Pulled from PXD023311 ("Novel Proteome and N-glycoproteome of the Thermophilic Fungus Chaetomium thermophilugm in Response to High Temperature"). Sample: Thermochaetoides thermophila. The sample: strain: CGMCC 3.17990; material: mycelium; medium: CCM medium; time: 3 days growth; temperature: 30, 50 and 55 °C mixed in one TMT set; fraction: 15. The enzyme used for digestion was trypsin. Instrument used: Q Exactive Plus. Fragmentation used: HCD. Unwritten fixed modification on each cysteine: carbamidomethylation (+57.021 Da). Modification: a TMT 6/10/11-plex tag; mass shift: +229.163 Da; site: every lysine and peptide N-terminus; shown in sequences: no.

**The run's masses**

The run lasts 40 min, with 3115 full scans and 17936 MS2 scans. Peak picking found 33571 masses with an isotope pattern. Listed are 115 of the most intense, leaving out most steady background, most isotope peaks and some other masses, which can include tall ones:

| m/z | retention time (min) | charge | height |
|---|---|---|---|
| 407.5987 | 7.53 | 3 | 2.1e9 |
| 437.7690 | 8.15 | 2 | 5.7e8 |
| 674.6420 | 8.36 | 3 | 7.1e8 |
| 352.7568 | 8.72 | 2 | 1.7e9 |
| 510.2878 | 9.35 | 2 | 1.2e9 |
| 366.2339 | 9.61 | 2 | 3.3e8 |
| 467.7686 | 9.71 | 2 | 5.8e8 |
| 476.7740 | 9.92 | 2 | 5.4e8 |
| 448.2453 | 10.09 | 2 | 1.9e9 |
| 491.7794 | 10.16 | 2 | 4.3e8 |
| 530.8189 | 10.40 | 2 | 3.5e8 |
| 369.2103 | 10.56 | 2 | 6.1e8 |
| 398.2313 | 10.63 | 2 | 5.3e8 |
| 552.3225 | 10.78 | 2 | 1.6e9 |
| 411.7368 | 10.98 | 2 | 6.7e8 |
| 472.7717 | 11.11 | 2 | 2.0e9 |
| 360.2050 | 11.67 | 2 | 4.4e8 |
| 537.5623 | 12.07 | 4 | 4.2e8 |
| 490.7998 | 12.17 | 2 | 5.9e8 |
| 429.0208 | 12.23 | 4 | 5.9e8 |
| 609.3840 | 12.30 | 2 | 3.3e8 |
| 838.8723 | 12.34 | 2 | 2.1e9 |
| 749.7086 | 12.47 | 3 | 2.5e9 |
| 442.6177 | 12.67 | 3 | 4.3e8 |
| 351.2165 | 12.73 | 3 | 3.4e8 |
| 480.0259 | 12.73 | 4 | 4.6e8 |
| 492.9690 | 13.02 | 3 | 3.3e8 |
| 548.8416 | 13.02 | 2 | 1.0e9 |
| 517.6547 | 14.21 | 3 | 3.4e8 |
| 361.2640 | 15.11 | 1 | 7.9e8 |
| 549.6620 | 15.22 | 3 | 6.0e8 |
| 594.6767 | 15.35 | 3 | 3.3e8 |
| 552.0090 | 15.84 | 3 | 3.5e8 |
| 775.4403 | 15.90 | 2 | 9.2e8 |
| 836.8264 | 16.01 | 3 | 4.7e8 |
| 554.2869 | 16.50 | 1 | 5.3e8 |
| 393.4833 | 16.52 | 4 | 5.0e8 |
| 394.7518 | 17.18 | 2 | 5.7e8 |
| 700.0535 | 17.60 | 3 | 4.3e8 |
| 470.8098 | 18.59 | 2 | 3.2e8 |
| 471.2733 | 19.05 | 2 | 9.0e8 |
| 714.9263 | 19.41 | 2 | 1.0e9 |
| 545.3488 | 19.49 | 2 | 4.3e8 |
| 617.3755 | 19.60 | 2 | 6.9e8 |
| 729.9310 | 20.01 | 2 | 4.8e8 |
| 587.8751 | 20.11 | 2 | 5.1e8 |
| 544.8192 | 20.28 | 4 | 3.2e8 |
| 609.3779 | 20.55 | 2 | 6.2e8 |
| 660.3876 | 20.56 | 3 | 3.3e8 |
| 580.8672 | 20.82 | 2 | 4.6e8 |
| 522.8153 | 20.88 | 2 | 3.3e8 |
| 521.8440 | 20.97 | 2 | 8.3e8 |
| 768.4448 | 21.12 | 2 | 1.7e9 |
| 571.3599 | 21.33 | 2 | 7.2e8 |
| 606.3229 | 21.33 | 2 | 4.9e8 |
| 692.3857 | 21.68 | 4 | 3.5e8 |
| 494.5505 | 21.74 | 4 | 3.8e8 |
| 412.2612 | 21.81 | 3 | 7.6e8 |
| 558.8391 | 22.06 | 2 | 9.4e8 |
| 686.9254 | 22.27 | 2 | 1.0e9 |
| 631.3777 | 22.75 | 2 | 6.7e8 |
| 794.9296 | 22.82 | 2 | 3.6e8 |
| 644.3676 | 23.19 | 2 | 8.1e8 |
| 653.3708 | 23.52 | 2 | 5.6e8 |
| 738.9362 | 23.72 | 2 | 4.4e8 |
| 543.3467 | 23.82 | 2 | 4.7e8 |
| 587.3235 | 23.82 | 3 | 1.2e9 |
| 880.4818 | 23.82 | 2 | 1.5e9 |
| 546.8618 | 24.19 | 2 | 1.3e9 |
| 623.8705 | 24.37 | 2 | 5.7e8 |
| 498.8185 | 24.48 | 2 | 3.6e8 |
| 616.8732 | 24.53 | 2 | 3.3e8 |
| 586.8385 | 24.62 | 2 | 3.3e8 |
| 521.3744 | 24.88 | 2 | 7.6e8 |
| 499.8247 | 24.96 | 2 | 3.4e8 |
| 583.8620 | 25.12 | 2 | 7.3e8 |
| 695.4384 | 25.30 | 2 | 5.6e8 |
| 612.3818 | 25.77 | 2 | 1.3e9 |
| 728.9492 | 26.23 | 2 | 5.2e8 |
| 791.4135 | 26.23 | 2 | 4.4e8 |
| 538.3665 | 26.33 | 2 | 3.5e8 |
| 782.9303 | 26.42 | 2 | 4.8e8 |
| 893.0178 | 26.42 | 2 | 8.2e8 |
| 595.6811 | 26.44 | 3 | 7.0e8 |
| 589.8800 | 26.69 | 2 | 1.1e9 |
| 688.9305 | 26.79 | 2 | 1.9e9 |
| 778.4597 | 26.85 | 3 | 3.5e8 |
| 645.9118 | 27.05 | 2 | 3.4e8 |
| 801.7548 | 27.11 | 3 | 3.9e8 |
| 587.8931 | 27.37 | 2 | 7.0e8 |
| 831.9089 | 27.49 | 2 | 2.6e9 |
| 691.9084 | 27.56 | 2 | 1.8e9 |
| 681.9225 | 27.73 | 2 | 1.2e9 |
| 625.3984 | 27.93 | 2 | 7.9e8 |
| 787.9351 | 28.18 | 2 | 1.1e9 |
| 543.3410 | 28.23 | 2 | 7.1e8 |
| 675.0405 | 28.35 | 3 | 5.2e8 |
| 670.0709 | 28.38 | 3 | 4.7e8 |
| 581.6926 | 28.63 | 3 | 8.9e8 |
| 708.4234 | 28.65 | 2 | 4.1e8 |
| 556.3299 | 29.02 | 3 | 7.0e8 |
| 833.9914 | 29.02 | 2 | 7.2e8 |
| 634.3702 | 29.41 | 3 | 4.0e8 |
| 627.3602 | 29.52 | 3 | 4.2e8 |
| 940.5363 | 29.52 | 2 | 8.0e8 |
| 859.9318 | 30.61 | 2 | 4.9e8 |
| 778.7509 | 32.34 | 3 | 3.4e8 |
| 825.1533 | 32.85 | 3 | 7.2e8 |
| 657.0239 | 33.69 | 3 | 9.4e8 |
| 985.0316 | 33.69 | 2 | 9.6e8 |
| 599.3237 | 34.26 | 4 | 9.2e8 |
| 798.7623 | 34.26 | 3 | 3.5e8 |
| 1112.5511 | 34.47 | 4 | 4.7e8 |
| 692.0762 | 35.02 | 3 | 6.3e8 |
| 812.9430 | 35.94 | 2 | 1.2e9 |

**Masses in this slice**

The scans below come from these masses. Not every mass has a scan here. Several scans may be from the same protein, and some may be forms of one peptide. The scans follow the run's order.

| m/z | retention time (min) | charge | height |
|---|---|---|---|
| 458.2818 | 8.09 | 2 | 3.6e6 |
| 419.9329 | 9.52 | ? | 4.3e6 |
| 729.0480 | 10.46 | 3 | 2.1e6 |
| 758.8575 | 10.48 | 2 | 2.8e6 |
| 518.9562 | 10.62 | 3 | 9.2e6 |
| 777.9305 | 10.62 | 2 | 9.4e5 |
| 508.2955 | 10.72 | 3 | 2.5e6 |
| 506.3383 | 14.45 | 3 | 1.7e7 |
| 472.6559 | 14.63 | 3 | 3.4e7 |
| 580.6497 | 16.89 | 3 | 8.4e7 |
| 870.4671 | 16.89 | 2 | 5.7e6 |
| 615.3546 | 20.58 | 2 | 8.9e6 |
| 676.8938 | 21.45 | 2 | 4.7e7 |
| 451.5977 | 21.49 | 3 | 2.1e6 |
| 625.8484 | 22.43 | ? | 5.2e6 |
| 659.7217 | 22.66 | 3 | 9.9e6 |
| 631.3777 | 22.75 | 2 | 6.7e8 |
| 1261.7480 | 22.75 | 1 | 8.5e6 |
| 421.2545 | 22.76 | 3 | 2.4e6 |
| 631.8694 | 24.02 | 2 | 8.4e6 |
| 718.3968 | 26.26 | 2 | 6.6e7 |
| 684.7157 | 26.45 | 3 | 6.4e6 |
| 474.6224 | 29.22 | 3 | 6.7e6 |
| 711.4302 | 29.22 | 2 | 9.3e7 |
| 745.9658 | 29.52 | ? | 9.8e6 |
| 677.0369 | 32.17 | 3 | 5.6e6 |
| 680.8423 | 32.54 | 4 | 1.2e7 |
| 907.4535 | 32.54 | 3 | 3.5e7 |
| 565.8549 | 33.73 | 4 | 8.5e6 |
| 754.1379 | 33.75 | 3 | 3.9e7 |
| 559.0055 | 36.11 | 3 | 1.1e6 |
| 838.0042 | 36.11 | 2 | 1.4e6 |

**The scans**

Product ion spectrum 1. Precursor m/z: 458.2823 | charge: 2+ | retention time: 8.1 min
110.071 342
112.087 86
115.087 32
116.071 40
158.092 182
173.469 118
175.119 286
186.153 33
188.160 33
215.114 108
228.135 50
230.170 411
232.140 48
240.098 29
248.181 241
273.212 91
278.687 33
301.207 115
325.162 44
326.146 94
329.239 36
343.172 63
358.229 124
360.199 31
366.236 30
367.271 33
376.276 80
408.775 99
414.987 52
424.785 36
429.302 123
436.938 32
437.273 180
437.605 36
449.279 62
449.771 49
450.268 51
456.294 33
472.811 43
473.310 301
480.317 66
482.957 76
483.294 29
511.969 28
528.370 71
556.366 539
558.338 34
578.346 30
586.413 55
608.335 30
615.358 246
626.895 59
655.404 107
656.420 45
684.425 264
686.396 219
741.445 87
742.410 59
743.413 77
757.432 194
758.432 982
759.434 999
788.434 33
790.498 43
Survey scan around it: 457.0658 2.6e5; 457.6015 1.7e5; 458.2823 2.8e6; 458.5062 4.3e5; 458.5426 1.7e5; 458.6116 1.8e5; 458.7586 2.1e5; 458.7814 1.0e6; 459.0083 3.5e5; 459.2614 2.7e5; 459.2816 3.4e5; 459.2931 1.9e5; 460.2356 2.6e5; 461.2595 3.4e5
Best candidate: AGVVQGR (prob. 98%)
Peak annotations: 112.087 imm. R-NH3 | 158.092 y1-NH3 | 175.119 y1 | 215.114 y2-NH3 | 230.170 cleaved tag | 232.140 y2 | 273.212 a1 | 301.207 b1 | 343.172 y3-NH3 | 358.229 b2 | 360.199 y3 | 429.302 a3 | 449.279 parent-H2O++ | 449.771 parent-NH3++ | 528.370 a4 | 556.366 b4 | 558.338 y5 | 615.358 y6 | 684.425 b5 | 741.445 b6

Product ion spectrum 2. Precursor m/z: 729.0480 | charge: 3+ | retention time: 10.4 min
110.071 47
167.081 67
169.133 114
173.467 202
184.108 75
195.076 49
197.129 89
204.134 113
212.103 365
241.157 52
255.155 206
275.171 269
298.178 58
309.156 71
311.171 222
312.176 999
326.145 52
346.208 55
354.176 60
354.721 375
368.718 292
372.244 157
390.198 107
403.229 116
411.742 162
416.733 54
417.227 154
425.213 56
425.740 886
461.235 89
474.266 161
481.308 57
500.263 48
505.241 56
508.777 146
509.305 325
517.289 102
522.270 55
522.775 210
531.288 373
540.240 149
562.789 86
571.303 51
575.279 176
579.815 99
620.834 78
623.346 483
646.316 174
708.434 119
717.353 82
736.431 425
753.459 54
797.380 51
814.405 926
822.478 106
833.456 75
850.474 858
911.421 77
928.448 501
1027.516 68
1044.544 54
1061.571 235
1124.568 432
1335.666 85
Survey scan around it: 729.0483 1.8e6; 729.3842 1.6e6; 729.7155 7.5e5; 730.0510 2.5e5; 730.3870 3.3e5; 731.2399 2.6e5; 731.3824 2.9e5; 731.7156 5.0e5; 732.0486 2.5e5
Best candidate: unassigned

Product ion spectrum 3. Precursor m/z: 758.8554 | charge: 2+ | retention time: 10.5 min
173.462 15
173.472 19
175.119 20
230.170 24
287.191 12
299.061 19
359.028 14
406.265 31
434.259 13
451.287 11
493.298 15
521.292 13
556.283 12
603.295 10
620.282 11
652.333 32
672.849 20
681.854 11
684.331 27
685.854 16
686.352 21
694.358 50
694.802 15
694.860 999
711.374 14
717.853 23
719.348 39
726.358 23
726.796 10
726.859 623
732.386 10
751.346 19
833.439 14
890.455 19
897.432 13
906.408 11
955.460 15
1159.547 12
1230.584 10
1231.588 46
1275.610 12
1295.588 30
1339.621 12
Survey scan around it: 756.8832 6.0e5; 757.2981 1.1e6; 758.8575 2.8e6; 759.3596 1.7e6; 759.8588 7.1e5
Best candidate: GFSM[Oxidation]QTGPSGM[Oxidation]R (prob. 90%)
Peak annotations: 175.119 y1 | 230.170 cleaved tag | 287.191 b1 | 406.265 a2 | 434.259 b2 | 493.298 a3 | 521.292 b3 | 556.283 y6-CH4SO | 620.282 y6 | 726.859 parent-CH4SO++ | 732.386 b5-CH4SO | 833.439 b6-CH4SO | 890.455 b7-CH4SO | 897.432 b6

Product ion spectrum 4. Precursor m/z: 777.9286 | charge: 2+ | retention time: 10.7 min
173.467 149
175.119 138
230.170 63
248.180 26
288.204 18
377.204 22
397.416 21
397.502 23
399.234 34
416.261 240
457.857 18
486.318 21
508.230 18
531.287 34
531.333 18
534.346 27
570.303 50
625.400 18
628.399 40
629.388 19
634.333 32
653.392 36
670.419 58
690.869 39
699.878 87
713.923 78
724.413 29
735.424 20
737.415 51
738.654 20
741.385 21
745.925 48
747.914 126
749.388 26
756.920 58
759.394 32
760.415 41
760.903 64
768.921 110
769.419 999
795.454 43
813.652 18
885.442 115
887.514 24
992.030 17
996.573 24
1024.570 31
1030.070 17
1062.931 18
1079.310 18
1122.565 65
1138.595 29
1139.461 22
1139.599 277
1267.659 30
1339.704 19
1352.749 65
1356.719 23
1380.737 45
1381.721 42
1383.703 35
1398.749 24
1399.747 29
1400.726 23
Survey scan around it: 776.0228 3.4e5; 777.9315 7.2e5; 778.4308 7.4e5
Best candidate: GNLRPQEDQLR (prob. 98%)
Peak annotations: 175.119 y1 | 230.170 cleaved tag | 288.204 y2 | 399.234 y3-NH3 | 416.261 y3 | 486.318 a3 | 531.287 y4 | 570.303 b8++ | 634.333 b9++ | 653.392 b4-NH3 | 670.419 b4 | 690.869 b10++ | 768.921 parent-H2O++ | 769.419 parent-NH3++ | 885.442 y7 | 996.573 a7 | 1024.570 b7 | 1122.565 b8-NH3 | 1139.599 b8 | 1267.659 b9 | 1352.749 a10 | 1380.737 b10

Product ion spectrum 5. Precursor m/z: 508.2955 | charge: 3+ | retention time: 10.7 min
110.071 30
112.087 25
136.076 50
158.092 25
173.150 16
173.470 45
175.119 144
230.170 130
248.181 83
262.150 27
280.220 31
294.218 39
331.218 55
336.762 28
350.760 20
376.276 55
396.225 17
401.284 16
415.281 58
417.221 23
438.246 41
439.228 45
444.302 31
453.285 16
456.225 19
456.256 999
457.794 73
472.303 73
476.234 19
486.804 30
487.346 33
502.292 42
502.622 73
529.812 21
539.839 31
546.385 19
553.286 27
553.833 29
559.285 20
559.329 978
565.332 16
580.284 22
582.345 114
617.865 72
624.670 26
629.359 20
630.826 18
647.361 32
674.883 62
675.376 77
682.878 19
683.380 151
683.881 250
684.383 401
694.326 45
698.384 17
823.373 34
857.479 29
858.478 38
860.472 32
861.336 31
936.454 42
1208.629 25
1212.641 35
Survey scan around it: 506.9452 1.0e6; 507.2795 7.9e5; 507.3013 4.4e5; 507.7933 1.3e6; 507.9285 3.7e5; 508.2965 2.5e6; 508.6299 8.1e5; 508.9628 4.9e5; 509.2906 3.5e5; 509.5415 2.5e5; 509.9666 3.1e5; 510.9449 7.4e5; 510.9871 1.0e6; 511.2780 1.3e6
Best candidate: KIENYGANR (prob. 99%)
Peak annotations: 112.087 imm. R-NH3 | 136.076 imm. Y | 158.092 y1-NH3 | 175.119 y1 | 230.170 cleaved tag | 294.218 b1++ | 350.760 b2++ | 415.281 b3++ | 417.221 y4 | 472.303 b4++ | 502.292 parent-H2O+++ | 502.622 parent-NH3+++ | 553.833 b5++ | 580.284 y5 | 582.345 b6++ | 617.865 b7++ | 674.883 b8++ | 694.326 y6 | 823.373 y7 | 936.454 y8

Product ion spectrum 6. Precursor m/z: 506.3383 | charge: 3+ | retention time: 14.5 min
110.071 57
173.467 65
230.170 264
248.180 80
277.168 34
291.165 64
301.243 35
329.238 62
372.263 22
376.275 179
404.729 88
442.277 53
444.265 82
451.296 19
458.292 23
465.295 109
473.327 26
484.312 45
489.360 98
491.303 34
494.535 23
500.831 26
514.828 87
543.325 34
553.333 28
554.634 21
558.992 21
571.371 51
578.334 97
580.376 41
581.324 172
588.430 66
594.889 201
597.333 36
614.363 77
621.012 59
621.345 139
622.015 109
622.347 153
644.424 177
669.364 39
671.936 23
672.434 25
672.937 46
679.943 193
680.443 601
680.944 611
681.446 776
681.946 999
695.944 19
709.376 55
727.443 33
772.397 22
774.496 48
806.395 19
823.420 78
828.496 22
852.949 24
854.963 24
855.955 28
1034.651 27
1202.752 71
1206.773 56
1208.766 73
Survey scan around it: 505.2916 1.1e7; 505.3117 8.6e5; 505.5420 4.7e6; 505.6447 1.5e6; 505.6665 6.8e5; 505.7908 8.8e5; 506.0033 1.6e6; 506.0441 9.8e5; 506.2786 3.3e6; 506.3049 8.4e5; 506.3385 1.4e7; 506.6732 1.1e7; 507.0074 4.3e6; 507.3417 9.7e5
Best candidate: VGKGEVIK (prob. 90%)
Peak annotations: 230.170 cleaved tag | 301.243 a1 | 329.238 b1 | 372.263 b3++ | 376.275 y1 | 465.295 b5++ | 489.360 y2 | 514.828 b6++ | 571.371 b7++ | 588.430 y3 | 594.889 y7++ | 774.496 y5

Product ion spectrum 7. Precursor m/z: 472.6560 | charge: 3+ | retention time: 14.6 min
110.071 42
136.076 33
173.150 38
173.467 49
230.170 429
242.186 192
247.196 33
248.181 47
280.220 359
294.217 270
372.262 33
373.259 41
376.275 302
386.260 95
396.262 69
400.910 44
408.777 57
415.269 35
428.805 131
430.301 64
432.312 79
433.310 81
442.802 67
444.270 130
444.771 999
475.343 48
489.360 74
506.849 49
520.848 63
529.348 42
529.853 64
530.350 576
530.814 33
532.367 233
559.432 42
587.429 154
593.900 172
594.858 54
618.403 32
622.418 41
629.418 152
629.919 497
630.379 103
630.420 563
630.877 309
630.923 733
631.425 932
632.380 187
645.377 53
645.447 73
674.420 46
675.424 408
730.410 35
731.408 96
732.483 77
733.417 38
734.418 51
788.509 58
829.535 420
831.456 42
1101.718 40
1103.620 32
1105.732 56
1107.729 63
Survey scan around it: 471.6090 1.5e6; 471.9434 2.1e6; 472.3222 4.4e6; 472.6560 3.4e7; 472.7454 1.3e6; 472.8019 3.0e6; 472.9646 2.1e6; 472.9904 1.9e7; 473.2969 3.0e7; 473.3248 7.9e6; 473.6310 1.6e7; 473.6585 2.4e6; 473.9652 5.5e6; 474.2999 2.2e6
Best candidate: KPSLGVK (prob. 99%)
Peak annotations: 230.170 cleaved tag | 294.217 b1++ | 376.275 y1 | 386.260 b3++ | 415.269 y6++ | 442.802 b4++ | 475.343 y2 | 520.848 b6++ | 532.367 y3 | 559.432 a1 | 587.429 b1 | 645.447 y4 | 732.483 y5 | 829.535 y6

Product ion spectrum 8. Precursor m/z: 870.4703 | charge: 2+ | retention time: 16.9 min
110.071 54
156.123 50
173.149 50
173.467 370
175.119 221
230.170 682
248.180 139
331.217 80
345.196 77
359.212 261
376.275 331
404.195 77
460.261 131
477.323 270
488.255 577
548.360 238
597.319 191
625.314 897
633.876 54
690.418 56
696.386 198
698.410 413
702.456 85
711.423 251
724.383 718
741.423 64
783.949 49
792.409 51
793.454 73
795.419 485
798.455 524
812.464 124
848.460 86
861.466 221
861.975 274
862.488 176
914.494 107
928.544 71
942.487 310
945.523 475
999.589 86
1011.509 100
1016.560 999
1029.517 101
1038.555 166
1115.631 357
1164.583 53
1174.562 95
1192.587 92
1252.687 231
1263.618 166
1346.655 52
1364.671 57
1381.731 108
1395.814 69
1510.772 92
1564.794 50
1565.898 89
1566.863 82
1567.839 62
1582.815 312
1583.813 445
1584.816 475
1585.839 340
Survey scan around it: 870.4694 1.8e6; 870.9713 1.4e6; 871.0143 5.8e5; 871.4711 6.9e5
Best candidate: EEHVAFSYATK (prob. 99%)
Peak annotations: 110.071 imm. H | 230.170 cleaved tag | 331.217 a1 | 359.212 b1 | 376.275 y1 | 460.261 a2 | 477.323 y2 | 488.255 b2 | 548.360 y3 | 597.319 a3 | 625.314 b3 | 696.386 a4 | 711.423 y4 | 724.383 b4 | 795.419 b5 | 798.455 y5 | 861.466 parent-H2O++ | 861.975 parent-H2O++ 13C | 914.494 a6 | 942.487 b6 | 945.523 y6 | 1011.509 b7-H2O | 1016.560 y7 | 1029.517 b7 | 1115.631 y8 | 1164.583 a8 | 1174.562 b8-H2O | 1192.587 b8 | 1252.687 y9 | 1263.618 b9 | 1346.655 b10-H2O | 1364.671 b10 | 1381.731 y10

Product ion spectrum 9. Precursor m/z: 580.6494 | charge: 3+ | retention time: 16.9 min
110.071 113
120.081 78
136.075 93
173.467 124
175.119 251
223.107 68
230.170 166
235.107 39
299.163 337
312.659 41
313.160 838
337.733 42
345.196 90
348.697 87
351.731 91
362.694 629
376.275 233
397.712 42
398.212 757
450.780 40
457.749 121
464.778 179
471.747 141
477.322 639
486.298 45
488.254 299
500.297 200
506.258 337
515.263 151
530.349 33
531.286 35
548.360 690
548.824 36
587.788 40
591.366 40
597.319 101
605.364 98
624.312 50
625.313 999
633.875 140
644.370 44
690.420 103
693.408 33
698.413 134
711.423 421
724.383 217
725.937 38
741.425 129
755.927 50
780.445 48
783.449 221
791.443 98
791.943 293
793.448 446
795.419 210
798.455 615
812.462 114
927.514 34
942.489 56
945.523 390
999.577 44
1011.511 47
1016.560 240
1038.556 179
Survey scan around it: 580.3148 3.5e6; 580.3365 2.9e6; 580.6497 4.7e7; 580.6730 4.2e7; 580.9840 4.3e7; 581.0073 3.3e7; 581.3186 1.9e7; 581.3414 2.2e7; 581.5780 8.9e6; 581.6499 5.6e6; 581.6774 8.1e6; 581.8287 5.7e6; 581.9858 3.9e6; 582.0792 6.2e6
Same neutral mass as scan 8, in a different charge state and at about the same time. The peaks in common include scan 8's b6, y1, y2, y3, y4, y5, y6 and y7.
Best candidate: EEHVAFSYATK (prob. 99%)
Peak annotations: 110.071 imm. H | 120.081 imm. F | 136.075 imm. Y | 230.170 cleaved tag | 235.107 FS internal | 313.160 b3++ | 362.694 b4++ | 376.275 y1 | 398.212 b5++ | 471.747 b6++ | 477.322 y2 | 488.254 b2 | 506.258 b7-H2O++ | 515.263 b7++ | 530.349 y3-H2O | 548.360 y3 | 587.788 b8-H2O++ | 597.319 a3 | 625.313 b3 | 693.408 y4-H2O | 711.423 y4 | 724.383 b4 | 780.445 y5-H2O | 795.419 b5 | 798.455 y5 | 927.514 y6-H2O | 942.489 b6 | 945.523 y6 | 1011.511 b7-H2O | 1016.560 y7
Probably mixed in: DKPEAPLGLADR, 3+, precursor 580.67. Ions: 175.119 y1 | 531.286 y5 | 644.370 y6 | 741.425 y7 | 812.462 y8 | 1038.556 y10

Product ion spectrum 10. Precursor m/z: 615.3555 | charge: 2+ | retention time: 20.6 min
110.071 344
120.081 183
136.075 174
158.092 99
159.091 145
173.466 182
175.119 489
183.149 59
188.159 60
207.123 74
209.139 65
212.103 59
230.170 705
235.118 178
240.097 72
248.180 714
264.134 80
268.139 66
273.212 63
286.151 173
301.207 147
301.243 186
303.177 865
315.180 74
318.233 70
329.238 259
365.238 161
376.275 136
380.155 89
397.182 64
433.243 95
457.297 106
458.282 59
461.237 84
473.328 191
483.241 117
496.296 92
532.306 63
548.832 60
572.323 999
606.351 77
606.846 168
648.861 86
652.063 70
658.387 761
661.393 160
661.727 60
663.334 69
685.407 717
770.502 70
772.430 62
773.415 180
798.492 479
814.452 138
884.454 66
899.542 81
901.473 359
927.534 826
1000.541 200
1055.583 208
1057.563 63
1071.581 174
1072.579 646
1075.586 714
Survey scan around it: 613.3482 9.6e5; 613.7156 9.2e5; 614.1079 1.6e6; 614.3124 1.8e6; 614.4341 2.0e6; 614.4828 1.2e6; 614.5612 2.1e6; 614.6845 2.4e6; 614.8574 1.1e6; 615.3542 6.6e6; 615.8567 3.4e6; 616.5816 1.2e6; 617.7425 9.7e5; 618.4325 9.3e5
Best candidate: VQDLIEQR (prob. 99%)
Peak annotations: 158.092 y1-NH3 | 175.119 y1 | 230.170 cleaved tag | 286.151 y2-NH3 | 301.243 a1 | 303.177 y2 | 329.238 b1 | 457.297 b2 | 572.323 b3 | 606.351 parent-H2O++ | 606.846 parent-NH3++ | 658.387 y5 | 685.407 b4 | 773.415 y6 | 798.492 b5 | 884.454 y7-NH3 | 899.542 a6 | 901.473 y7 | 927.534 b6 | 1055.583 b7

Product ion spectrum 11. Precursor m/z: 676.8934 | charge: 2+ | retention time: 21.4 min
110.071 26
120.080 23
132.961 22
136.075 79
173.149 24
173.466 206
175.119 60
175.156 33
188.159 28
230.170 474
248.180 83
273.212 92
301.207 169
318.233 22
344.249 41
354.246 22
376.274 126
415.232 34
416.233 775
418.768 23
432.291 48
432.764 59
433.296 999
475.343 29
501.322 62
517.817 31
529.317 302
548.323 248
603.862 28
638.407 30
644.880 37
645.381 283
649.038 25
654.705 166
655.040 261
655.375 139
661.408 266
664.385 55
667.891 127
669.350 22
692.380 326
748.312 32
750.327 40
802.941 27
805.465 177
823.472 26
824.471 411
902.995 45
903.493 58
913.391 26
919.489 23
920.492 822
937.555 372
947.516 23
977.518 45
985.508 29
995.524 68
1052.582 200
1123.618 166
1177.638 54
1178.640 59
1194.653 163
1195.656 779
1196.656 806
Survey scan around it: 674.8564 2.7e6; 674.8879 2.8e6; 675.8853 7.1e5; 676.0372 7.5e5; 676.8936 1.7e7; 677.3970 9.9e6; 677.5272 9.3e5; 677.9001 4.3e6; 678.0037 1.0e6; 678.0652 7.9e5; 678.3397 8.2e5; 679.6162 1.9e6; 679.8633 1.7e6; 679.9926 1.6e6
Best candidate: ADIYLN[Deamidated]GK (prob. 99%)
Peak annotations: 136.075 imm. Y | 230.170 cleaved tag | 273.212 a1 | 301.207 b1 | 376.274 y1 | 416.233 b2 | 433.296 y2 | 501.322 a3 | 529.317 b3 | 548.323 y3 | 661.408 y4 | 664.385 a4 | 667.891 parent-H2O++ | 692.380 b4 | 805.465 b5 | 824.471 y5 | 920.492 b6 | 937.555 y6 | 977.518 b7 | 1052.582 y7

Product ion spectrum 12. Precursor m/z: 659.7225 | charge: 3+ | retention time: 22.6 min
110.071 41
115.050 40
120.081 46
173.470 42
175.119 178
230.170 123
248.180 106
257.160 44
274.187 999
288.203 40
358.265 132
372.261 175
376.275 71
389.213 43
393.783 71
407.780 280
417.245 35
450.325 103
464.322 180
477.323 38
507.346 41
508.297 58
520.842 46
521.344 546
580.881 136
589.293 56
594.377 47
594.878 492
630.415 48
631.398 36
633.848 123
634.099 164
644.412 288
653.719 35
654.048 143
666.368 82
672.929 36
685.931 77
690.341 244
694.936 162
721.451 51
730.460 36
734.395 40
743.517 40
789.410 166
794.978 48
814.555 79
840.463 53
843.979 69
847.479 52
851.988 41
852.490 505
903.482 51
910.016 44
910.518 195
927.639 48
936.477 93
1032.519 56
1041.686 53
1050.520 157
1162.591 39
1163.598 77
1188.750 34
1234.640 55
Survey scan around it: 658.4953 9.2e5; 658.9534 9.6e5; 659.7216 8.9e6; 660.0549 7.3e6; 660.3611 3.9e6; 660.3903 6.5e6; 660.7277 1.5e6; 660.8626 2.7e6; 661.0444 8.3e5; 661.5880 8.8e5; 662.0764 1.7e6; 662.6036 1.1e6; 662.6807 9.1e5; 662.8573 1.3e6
Best candidate: KGVAINFVTAEDVR (prob. 99%)
Peak annotations: 120.081 imm. F | 175.119 y1 | 230.170 cleaved tag | 257.160 y2-NH3 | 274.187 y2 | 372.261 b3++ | 389.213 y3 | 407.780 b4++ | 464.322 b5++ | 521.344 b6++ | 589.293 y5 | 594.878 b7++ | 644.412 b8++ | 653.719 parent-H2O+++ | 654.048 parent-NH3+++ | 685.931 b9-H2O++ | 690.341 y6 | 694.936 b9++ | 721.451 b10-H2O++ | 730.460 b10++ | 743.517 b3 | 789.410 y7 | 794.978 b11++ | 814.555 b4 | 843.979 b12-NH3++ | 852.490 b12++ | 927.639 b5 | 936.477 y8 | 1041.686 b6 | 1050.520 y9 | 1163.598 y10 | 1188.750 b7 | 1234.640 y11

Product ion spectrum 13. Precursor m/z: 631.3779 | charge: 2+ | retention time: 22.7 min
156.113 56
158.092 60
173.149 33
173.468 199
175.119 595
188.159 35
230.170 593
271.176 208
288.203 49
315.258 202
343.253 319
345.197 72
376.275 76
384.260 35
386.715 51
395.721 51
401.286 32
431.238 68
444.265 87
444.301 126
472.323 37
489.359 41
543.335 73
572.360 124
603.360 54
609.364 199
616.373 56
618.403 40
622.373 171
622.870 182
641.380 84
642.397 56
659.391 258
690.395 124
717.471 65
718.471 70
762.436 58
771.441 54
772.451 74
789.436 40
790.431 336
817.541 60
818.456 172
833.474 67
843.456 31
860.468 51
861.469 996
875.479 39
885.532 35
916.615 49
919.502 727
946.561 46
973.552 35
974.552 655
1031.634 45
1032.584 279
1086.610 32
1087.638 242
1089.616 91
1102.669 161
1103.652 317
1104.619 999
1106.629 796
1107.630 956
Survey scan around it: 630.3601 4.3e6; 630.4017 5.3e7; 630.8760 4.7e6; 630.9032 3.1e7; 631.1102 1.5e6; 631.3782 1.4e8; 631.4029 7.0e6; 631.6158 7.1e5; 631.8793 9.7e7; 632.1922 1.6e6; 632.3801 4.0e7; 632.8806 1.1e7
Best candidate: LTQSMAIIR (prob. 99%)
Peak annotations: 158.092 y1-NH3 | 175.119 y1 | 230.170 cleaved tag | 271.176 y2-NH3 | 288.203 y2 | 315.258 a1 | 343.253 b1 | 384.260 y3-NH3 | 401.286 y3 | 444.301 b2 | 472.323 y4 | 572.360 b3 | 603.360 y5 | 622.373 parent-H2O++ | 622.870 parent-NH3++ | 641.380 b4-H2O | 659.391 b4 | 690.395 y6 | 762.436 a5 | 790.431 b5 | 818.456 y7 | 833.474 a6 | 843.456 b6-H2O | 861.469 b6 | 919.502 y8 | 946.561 a7 | 974.552 b7 | 1087.638 b8
Probably mixed in: DVVVELK, 2+, precursor 630.40. Ions: 376.275 y1 | 444.265 b2 | 489.359 y2 | 543.335 b3 | 618.403 y3 | 642.397 b4 | 717.471 y4 | 771.441 b5

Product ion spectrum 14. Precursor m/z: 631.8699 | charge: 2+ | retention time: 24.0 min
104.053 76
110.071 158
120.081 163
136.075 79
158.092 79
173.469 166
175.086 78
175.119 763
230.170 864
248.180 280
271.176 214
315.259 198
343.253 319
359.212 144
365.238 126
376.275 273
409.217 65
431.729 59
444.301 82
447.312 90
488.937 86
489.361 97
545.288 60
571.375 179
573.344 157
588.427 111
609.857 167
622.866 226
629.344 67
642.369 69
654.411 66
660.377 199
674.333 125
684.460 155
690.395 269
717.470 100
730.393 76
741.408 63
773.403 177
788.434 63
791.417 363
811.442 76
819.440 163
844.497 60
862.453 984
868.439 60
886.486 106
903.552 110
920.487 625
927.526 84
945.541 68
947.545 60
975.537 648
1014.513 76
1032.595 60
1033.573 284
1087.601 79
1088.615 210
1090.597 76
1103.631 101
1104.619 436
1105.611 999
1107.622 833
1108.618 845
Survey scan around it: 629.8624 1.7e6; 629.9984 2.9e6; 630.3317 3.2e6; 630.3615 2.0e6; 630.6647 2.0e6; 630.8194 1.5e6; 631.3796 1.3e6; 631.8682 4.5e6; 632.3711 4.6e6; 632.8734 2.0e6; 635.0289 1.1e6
Compared with scan 13, the neutral mass is about 0.98 Da heavier. Recurring here: scan 13's b1, b2, y1 and y6. Moved by the same mass: that scan's b3 to 573.344, b4 to 660.377, b5 to 791.417, b6 to 862.453, b7 to 975.537.
Best candidate: LTQ[Deamidated]SMAIIR (prob. 99%)
Peak annotations: 104.053 imm. M | 158.092 y1-NH3 | 175.119 y1 | 230.170 cleaved tag | 271.176 y2-NH3 | 315.259 a1 | 343.253 b1 | 444.301 b2 | 573.344 b3 | 622.866 parent-H2O++ | 642.369 b4-H2O | 660.377 b4 | 690.395 y6 | 773.403 b5-H2O | 791.417 b5 | 819.440 y7 | 862.453 b6 | 920.487 y8 | 947.545 a7 | 975.537 b7 | 1088.615 b8

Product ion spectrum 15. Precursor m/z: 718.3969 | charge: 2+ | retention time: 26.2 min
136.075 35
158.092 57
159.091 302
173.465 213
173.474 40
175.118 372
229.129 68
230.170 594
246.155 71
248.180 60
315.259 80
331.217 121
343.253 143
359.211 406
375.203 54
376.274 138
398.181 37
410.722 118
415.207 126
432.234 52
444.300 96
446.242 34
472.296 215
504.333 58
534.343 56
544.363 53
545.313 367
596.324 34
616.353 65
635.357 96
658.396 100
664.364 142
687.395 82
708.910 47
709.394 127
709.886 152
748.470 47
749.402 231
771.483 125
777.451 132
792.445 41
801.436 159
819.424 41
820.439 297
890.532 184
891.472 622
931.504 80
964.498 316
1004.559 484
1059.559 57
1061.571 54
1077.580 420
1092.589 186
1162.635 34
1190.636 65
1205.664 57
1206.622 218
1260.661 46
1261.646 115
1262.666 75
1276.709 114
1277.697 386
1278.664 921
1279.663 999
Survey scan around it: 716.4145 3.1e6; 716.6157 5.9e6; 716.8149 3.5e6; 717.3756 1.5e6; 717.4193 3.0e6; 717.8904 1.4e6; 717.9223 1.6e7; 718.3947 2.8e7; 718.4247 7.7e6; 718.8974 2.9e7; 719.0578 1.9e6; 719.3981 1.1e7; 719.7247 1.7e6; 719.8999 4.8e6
Best candidate: EIYNAALWAR (prob. 99%)
Peak annotations: 136.075 imm. Y | 158.092 y1-NH3 | 159.091 imm. W | 175.118 y1 | 229.129 y2-NH3 | 230.170 cleaved tag | 246.155 y2 | 331.217 a1 | 359.211 b1 | 415.207 y3-NH3 | 432.234 y3 | 444.300 a2 | 472.296 b2 | 545.313 y4 | 616.353 y5 | 635.357 b3 | 687.395 y6 | 709.394 parent-H2O++ | 709.886 parent-NH3++ | 749.402 b4 | 792.445 a5 | 801.436 y7 | 820.439 b5 | 891.472 b6 | 964.498 y8 | 1004.559 b7 | 1077.580 y9 | 1162.635 a8 | 1190.636 b8
Probably mixed in: LSDILCQK, 2+, precursor 717.92. Ions: 376.274 y1 | 504.333 y2 | 658.396 b4 | 664.364 y3 | 771.483 b5 | 777.451 y4 | 890.532 y5 | 931.504 b6 | 1092.589 y7

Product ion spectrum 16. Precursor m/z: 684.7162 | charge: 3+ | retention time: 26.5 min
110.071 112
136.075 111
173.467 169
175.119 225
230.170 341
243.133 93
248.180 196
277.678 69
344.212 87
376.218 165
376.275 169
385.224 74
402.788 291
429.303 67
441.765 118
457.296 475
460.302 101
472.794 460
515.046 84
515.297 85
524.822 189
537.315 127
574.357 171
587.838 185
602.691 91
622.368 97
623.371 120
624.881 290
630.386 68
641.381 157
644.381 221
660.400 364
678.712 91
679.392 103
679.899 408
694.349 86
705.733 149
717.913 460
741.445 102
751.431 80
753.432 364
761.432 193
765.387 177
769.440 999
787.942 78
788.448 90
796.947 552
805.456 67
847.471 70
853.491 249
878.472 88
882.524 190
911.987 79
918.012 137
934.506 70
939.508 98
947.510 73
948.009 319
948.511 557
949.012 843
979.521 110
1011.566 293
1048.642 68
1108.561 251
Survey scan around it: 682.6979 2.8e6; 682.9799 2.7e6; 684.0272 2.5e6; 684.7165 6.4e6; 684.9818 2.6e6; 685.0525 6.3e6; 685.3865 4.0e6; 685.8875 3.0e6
Best candidate: EKIDETLAYINER (prob. 99%)
Peak annotations: 136.075 imm. Y | 175.119 y1 | 230.170 cleaved tag | 472.794 b4++ | 537.315 b5++ | 587.838 b6++ | 644.381 b7++ | 678.712 parent-H2O+++ | 679.899 b8++ | 694.349 y5 | 761.432 b9++ | 765.387 y6 | 847.471 y12++ | 878.472 y7 | 939.508 b12++ | 979.521 y8 | 1108.561 y9

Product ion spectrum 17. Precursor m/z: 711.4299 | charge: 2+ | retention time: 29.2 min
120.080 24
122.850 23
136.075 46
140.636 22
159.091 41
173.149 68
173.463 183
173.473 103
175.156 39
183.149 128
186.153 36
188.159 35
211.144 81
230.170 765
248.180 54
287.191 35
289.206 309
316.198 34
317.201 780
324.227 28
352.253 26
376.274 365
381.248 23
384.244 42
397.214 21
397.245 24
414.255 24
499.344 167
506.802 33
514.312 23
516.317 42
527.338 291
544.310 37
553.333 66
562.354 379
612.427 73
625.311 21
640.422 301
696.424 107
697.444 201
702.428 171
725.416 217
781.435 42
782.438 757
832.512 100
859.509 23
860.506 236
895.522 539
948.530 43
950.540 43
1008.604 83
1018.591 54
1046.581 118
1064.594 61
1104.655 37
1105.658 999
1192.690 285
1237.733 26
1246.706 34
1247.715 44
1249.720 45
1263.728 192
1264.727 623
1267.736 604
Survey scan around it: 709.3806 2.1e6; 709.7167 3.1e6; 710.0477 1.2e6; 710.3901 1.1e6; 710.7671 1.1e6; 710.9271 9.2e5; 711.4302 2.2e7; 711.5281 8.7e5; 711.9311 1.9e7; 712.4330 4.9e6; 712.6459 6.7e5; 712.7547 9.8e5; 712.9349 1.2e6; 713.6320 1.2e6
Best candidate: SPILGYWK (prob. 99%)
Peak annotations: 136.075 imm. Y | 159.091 imm. W | 183.149 PI-CO internal | 211.144 PI internal | 230.170 cleaved tag | 289.206 a1 | 317.201 b1 | 324.227 PIL internal | 376.274 y1 | 381.248 PILG internal | 414.255 b2 | 499.344 a3 | 527.338 b3 | 544.310 PILGY internal | 553.333 y7++ | 562.354 y2 | 612.427 a4 | 640.422 b4 | 697.444 b5 | 702.428 parent-H2O++ | 725.416 y3 | 782.438 y4 | 832.512 a6 | 860.506 b6 | 895.522 y5 | 1008.604 y6 | 1018.591 a7 | 1046.581 b7 | 1105.658 y7

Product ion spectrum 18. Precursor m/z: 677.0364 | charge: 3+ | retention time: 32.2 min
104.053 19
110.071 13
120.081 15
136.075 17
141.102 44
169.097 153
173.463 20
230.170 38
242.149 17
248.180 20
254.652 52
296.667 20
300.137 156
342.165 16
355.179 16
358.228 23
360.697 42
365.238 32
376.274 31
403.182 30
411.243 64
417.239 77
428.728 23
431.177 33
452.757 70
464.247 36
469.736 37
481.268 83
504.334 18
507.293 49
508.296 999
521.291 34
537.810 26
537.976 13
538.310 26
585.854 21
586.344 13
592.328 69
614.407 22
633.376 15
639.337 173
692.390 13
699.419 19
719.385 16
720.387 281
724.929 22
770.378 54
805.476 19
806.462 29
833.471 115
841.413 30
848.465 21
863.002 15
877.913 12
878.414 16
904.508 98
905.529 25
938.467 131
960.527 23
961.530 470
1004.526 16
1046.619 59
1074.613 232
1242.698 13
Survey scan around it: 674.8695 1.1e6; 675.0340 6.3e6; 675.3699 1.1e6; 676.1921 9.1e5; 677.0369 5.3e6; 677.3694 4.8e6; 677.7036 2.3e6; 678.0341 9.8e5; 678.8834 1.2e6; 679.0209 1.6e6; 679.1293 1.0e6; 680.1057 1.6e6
Best candidate: none found

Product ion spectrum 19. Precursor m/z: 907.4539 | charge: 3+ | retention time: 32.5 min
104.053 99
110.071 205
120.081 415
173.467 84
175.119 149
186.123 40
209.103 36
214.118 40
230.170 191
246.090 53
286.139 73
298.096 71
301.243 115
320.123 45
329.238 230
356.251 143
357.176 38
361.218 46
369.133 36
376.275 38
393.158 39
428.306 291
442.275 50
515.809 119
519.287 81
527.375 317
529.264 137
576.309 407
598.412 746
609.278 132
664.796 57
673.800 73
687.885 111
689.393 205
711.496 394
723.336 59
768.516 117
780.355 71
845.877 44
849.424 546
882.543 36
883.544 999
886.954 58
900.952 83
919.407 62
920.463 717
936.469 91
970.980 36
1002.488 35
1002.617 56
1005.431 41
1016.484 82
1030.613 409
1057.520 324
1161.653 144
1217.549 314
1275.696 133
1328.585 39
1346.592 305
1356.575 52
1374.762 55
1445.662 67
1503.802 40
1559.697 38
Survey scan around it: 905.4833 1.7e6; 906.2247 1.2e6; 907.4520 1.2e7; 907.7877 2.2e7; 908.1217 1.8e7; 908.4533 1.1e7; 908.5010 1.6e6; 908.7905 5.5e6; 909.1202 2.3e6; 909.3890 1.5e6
Best candidate: VVVAIGDFMNVECHACIGGTSVR (prob. 99%)
Peak annotations: 104.053 imm. M | 110.071 imm. H | 120.081 imm. F | 175.119 y1 | 186.123 NV-CO internal | 209.103 HA internal | 214.118 NV internal | 230.170 cleaved tag | 246.090 MN internal | 286.139 IGD internal | 298.096 CH internal | 301.243 a1 | 320.123 GDF internal | 329.238 b1 | 357.176 AIGD internal | 361.218 y3 | 369.133 CHA internal | 393.158 FMN internal | 428.306 b2 | 519.287 y5 | 527.375 b3 | 529.264 y10++ | 576.309 y6 | 598.412 b4 | 609.278 y11++ | 664.796 y12-H2O++ | 673.800 y12++ | 689.393 y7 | 711.496 b5 | 723.336 y13++ | 768.516 b6 | 780.355 y14++ | 845.877 y15++ | 849.424 y8 | 883.544 b7 | 900.952 b14++ | 919.407 y16++ | 920.463 y9 | 936.469 b15++ | 1002.617 a8 | 1005.431 y18++ | 1016.484 b16++ | 1030.613 b8 | 1057.520 y10 | 1161.653 b9 | 1217.549 y11 | 1275.696 b10 | 1328.585 y12-H2O | 1346.592 y12 | 1374.762 b11 | 1445.662 y13 | 1503.802 b12 | 1559.697 y14

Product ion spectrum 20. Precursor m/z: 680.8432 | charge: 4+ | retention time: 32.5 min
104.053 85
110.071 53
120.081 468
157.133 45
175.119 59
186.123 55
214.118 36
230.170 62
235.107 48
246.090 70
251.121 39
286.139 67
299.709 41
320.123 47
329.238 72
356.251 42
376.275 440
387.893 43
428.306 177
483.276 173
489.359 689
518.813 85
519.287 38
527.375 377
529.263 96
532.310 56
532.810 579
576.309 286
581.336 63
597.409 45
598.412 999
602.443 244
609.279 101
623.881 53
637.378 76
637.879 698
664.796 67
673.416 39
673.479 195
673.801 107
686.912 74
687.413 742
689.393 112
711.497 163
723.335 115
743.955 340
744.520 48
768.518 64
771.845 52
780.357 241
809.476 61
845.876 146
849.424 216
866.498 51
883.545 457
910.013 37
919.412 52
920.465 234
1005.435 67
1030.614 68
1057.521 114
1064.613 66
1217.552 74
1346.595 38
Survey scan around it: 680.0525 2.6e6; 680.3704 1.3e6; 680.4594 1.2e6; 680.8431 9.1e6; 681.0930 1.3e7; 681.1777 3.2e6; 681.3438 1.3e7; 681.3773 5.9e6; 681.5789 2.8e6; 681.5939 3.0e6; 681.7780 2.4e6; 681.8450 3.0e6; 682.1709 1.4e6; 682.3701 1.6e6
The same neutral mass as scan 19, in a different charge state and at about the same time. Shared peaks include scan 19's y11++, y12, y12++, y13++, y14++, y15++, y16++ and y18++.
Best candidate: VVVAIGDFMNVECHACIGGTSVR (prob. 99%)
Peak annotations: 104.053 imm. M | 110.071 imm. H | 120.081 imm. F | 175.119 y1 | 186.123 NV-CO internal | 214.118 NV internal | 230.170 cleaved tag | 246.090 MN internal | 286.139 IGD internal | 320.123 GDF internal | 329.238 b1 | 428.306 b2 | 519.287 y5 | 527.375 b3 | 529.263 y10++ | 576.309 y6 | 598.412 b4 | 609.279 y11++ | 664.796 y12-H2O++ | 673.801 y12++ | 689.393 y7 | 711.497 b5 | 723.335 y13++ | 768.518 b6 | 771.845 y14-NH3++ | 780.357 y14++ | 845.876 y15++ | 849.424 y8 | 883.545 b7 | 919.412 y16++ | 920.465 y9 | 1005.435 y18++ | 1030.614 b8 | 1057.521 y10 | 1217.552 y11 | 1346.595 y12

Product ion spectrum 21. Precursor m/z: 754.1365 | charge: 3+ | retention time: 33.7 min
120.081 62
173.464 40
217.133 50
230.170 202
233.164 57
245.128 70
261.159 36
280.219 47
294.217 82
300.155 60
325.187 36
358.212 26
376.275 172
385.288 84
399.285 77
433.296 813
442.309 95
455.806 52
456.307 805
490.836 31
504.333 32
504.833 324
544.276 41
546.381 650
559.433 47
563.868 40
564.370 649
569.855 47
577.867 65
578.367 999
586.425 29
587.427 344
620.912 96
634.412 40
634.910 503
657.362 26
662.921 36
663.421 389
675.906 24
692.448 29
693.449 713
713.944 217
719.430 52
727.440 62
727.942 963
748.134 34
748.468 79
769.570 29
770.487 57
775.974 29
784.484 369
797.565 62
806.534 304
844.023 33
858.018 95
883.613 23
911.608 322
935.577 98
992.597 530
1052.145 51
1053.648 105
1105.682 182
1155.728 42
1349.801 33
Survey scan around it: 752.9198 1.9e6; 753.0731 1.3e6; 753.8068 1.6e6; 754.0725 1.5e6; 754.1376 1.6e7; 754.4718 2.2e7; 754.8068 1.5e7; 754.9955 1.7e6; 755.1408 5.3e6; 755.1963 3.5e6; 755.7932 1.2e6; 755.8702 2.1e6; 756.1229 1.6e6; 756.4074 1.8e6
Best candidate: KPLNPFLGELFLGK (prob. 99%)
Peak annotations: 120.081 imm. F | 217.133 PF-CO internal | 230.170 cleaved tag | 233.164 FL-CO internal | 245.128 PF internal | 261.159 FL internal | 294.217 b1++ | 300.155 LGE internal | 325.187 PLN internal | 358.212 PFL internal | 376.275 y1 | 399.285 b3++ | 433.296 y2 | 456.307 b4++ | 504.833 b5++ | 544.276 PFLGE internal | 546.381 y3 | 559.433 a1 | 569.855 b6-NH3++ | 578.367 b6++ | 587.427 b1 | 634.910 b7++ | 657.362 PFLGEL internal | 663.421 b8++ | 693.449 y4 | 719.430 b9-NH3++ | 727.942 b9++ | 748.134 parent-H2O+++ | 748.468 parent-NH3+++ | 769.570 a3 | 775.974 b10-NH3++ | 784.484 b10++ | 797.565 b3 | 806.534 y5 | 858.018 b11++ | 883.613 a4 | 911.608 b4 | 935.577 y6 | 992.597 y7 | 1105.682 y8 | 1155.728 b6 | 1349.801 y10

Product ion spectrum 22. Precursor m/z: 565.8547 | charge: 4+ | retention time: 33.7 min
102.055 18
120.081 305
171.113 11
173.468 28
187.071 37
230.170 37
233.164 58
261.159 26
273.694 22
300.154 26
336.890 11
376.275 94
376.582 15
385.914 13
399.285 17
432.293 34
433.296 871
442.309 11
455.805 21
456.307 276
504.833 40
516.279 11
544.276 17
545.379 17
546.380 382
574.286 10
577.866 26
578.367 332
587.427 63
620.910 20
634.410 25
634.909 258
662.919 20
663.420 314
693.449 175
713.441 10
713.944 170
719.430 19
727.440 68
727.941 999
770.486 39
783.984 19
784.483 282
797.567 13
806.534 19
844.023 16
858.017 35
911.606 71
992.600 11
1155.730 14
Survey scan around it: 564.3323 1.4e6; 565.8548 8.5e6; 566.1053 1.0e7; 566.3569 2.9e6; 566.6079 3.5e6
Same neutral mass as scan 21, in a different charge state and at about the same time. The peaks in common include that scan's b10++, b11++, y1, y2, y3, y4, y5 and y7.
Best candidate: KPLNPFLGELFLGK (prob. 99%)
Peak annotations: 102.055 imm. E | 120.081 imm. F | 171.113 LG internal | 187.071 GE internal | 230.170 cleaved tag | 233.164 FL-CO internal | 261.159 FL internal | 273.694 y3++ | 300.154 LGE internal | 376.275 y1 | 399.285 b3++ | 433.296 y2 | 456.307 b4++ | 504.833 b5++ | 544.276 PFLGE internal | 546.380 y3 | 578.367 b6++ | 587.427 b1 | 634.909 b7++ | 663.420 b8++ | 693.449 y4 | 719.430 b9-NH3++ | 727.941 b9++ | 784.483 b10++ | 797.567 b3 | 806.534 y5 | 858.017 b11++ | 911.606 b4 | 992.600 y7 | 1155.730 b6

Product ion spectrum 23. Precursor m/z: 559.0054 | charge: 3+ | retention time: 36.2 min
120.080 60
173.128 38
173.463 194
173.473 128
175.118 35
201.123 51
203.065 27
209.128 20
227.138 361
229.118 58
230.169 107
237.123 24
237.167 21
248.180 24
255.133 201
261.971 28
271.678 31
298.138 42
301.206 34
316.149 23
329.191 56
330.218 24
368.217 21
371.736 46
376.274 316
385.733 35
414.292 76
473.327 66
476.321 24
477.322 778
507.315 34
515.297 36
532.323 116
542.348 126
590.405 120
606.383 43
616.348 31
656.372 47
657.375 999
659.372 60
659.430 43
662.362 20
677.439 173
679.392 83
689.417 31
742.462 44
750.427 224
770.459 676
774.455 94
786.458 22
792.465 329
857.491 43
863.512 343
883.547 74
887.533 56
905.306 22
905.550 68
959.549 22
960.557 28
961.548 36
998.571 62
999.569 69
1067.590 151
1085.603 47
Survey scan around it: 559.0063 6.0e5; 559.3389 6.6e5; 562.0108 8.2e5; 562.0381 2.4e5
Best candidate: ALQDIIDSLTK (prob. 99%)
Peak annotations: 173.128 SL-CO internal | 201.123 SL internal | 203.065 DS internal | 229.118 DI internal | 230.169 cleaved tag | 298.138 IDS-H2O internal | 301.206 b1 | 316.149 IDS internal | 330.218 y4-H2O++ | 376.274 y1 | 414.292 b2 | 477.322 y2 | 542.348 b3 | 590.405 y3 | 657.375 b4 | 659.430 y4-H2O | 677.439 y4 | 679.392 y10-NH3++ | 742.462 a5 | 770.459 b5 | 774.455 y5-H2O | 792.465 y5 | 883.547 b6 | 887.533 y6-H2O | 905.550 y6 | 998.571 b7 | 999.569 b7 13C | 1067.590 b8-H2O | 1085.603 b8

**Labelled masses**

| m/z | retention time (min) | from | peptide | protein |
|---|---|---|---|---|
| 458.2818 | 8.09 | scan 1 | AGVVQGR | Hydrolase-like protein (G0SB94) |
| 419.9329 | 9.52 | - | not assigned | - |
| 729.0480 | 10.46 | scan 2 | not assigned | - |
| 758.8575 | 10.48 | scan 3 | GFSM[Oxidation]QTGPSGM[Oxidation]R | Hydrolase-like protein (G0SB94) |
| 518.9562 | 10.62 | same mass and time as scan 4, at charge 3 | GNLRPQEDQLR | Structural maintenance of chromosomes protein (G0S6B9) |
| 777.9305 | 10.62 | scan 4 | GNLRPQEDQLR | Structural maintenance of chromosomes protein (G0S6B9) |
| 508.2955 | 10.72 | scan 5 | KIENYGANR | Structural maintenance of chromosomes protein (G0S6B9) |
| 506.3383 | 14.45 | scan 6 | VGKGEVIK | FPR4 |
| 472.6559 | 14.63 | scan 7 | KPSLGVK | FPR4 |
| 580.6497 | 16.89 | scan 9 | EEHVAFSYATK | Hydrolase-like protein (G0SB94) |
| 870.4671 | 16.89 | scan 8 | EEHVAFSYATK | Hydrolase-like protein (G0SB94) |
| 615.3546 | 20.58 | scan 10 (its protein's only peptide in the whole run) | VQDLIEQR | Uncharacterized protein (G0RY93) (rests on one peptide) |
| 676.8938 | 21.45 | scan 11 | ADIYLN[Deamidated]GK | Hydrolase-like protein (G0SB94) |
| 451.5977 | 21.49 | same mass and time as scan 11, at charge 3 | ADIYLN[Deamidated]GK | Hydrolase-like protein (G0SB94) |
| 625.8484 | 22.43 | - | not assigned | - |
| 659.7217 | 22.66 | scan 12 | KGVAINFVTAEDVR | ATP-dependent RNA helicase eIF4A (G0SGQ7) |
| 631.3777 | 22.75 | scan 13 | LTQSMAIIR | Glutathione S-transferase class-mu 26 kDa isozyme (P08515) |
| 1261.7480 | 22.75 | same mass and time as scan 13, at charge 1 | LTQSMAIIR | Glutathione S-transferase class-mu 26 kDa isozyme (P08515) |
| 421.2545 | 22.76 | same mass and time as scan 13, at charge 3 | LTQSMAIIR | Glutathione S-transferase class-mu 26 kDa isozyme (P08515) |
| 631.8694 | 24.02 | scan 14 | LTQ[Deamidated]SMAIIR | Glutathione S-transferase class-mu 26 kDa isozyme (P08515) |
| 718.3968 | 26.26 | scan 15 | EIYNAALWAR | Hydrolase-like protein (G0SB94) |
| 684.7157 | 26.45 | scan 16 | EKIDETLAYINER | Structural maintenance of chromosomes protein (G0S6B9) |
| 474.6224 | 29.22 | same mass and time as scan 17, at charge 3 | SPILGYWK | Glutathione S-transferase class-mu 26 kDa isozyme (P08515) |
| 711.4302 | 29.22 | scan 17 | SPILGYWK | Glutathione S-transferase class-mu 26 kDa isozyme (P08515) |
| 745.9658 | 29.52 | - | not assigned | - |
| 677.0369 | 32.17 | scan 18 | not assigned | - |
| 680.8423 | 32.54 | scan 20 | VVVAIGDFMNVECHACIGGTSVR | ATP-dependent RNA helicase eIF4A (G0SGQ7) |
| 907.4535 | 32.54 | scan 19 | VVVAIGDFMNVECHACIGGTSVR | ATP-dependent RNA helicase eIF4A (G0SGQ7) |
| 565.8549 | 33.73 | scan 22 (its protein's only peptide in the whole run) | KPLNPFLGELFLGK | Putative oxysterol binding protein (G0S0K4) (rests on one peptide) |
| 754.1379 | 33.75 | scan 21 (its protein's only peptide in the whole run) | KPLNPFLGELFLGK | Putative oxysterol binding protein (G0S0K4) (rests on one peptide) |
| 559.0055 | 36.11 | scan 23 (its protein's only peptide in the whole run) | ALQDIIDSLTK | Histone-lysine N-methyltransferase, H3 lysine-36 specific (G0S676) (rests on one peptide) |
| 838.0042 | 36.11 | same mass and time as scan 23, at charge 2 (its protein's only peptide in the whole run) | ALQDIIDSLTK | Histone-lysine N-methyltransferase, H3 lysine-36 specific (G0S676) (rests on one peptide) |

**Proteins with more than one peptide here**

- Scans 1, 3, 8, 9, 11 and 15: 5 peptides of Hydrolase-like protein (CTHT_0049390, G0SB94, Chaetomium thermophilum). These scans cover residues 132-139, 496-507, 583-592, 678-688 and 868-874 of its 897 residues.
- Scans 4, 5 and 16: 3 peptides of Structural maintenance of chromosomes protein (CTHT_0026200, G0S6B9, Chaetomium thermophilum). These scans cover residues 187-199, 440-448 and 825-835 of its 1207 residues.
- Scans 6 and 7: 2 peptides of FK506-binding protein 4 (FPR4, G0SC91, Chaetomium thermophilum). These scans cover residues 370-376 and 427-434 of its 483 residues.
- Scans 12, 19 and 20: 2 peptides of ATP-dependent RNA helicase eIF4A (CTHT_0067210, G0SGQ7, Chaetomium thermophilum). These scans cover residues 111-133 and 360-373 of its 397 residues.
- Scans 13, 14 and 17: 2 peptides of Glutathione S-transferase class-mu 26 kDa isozyme (P08515, Schistosoma japonicum). These scans cover residues 2-9 and 65-73 of its 218 residues.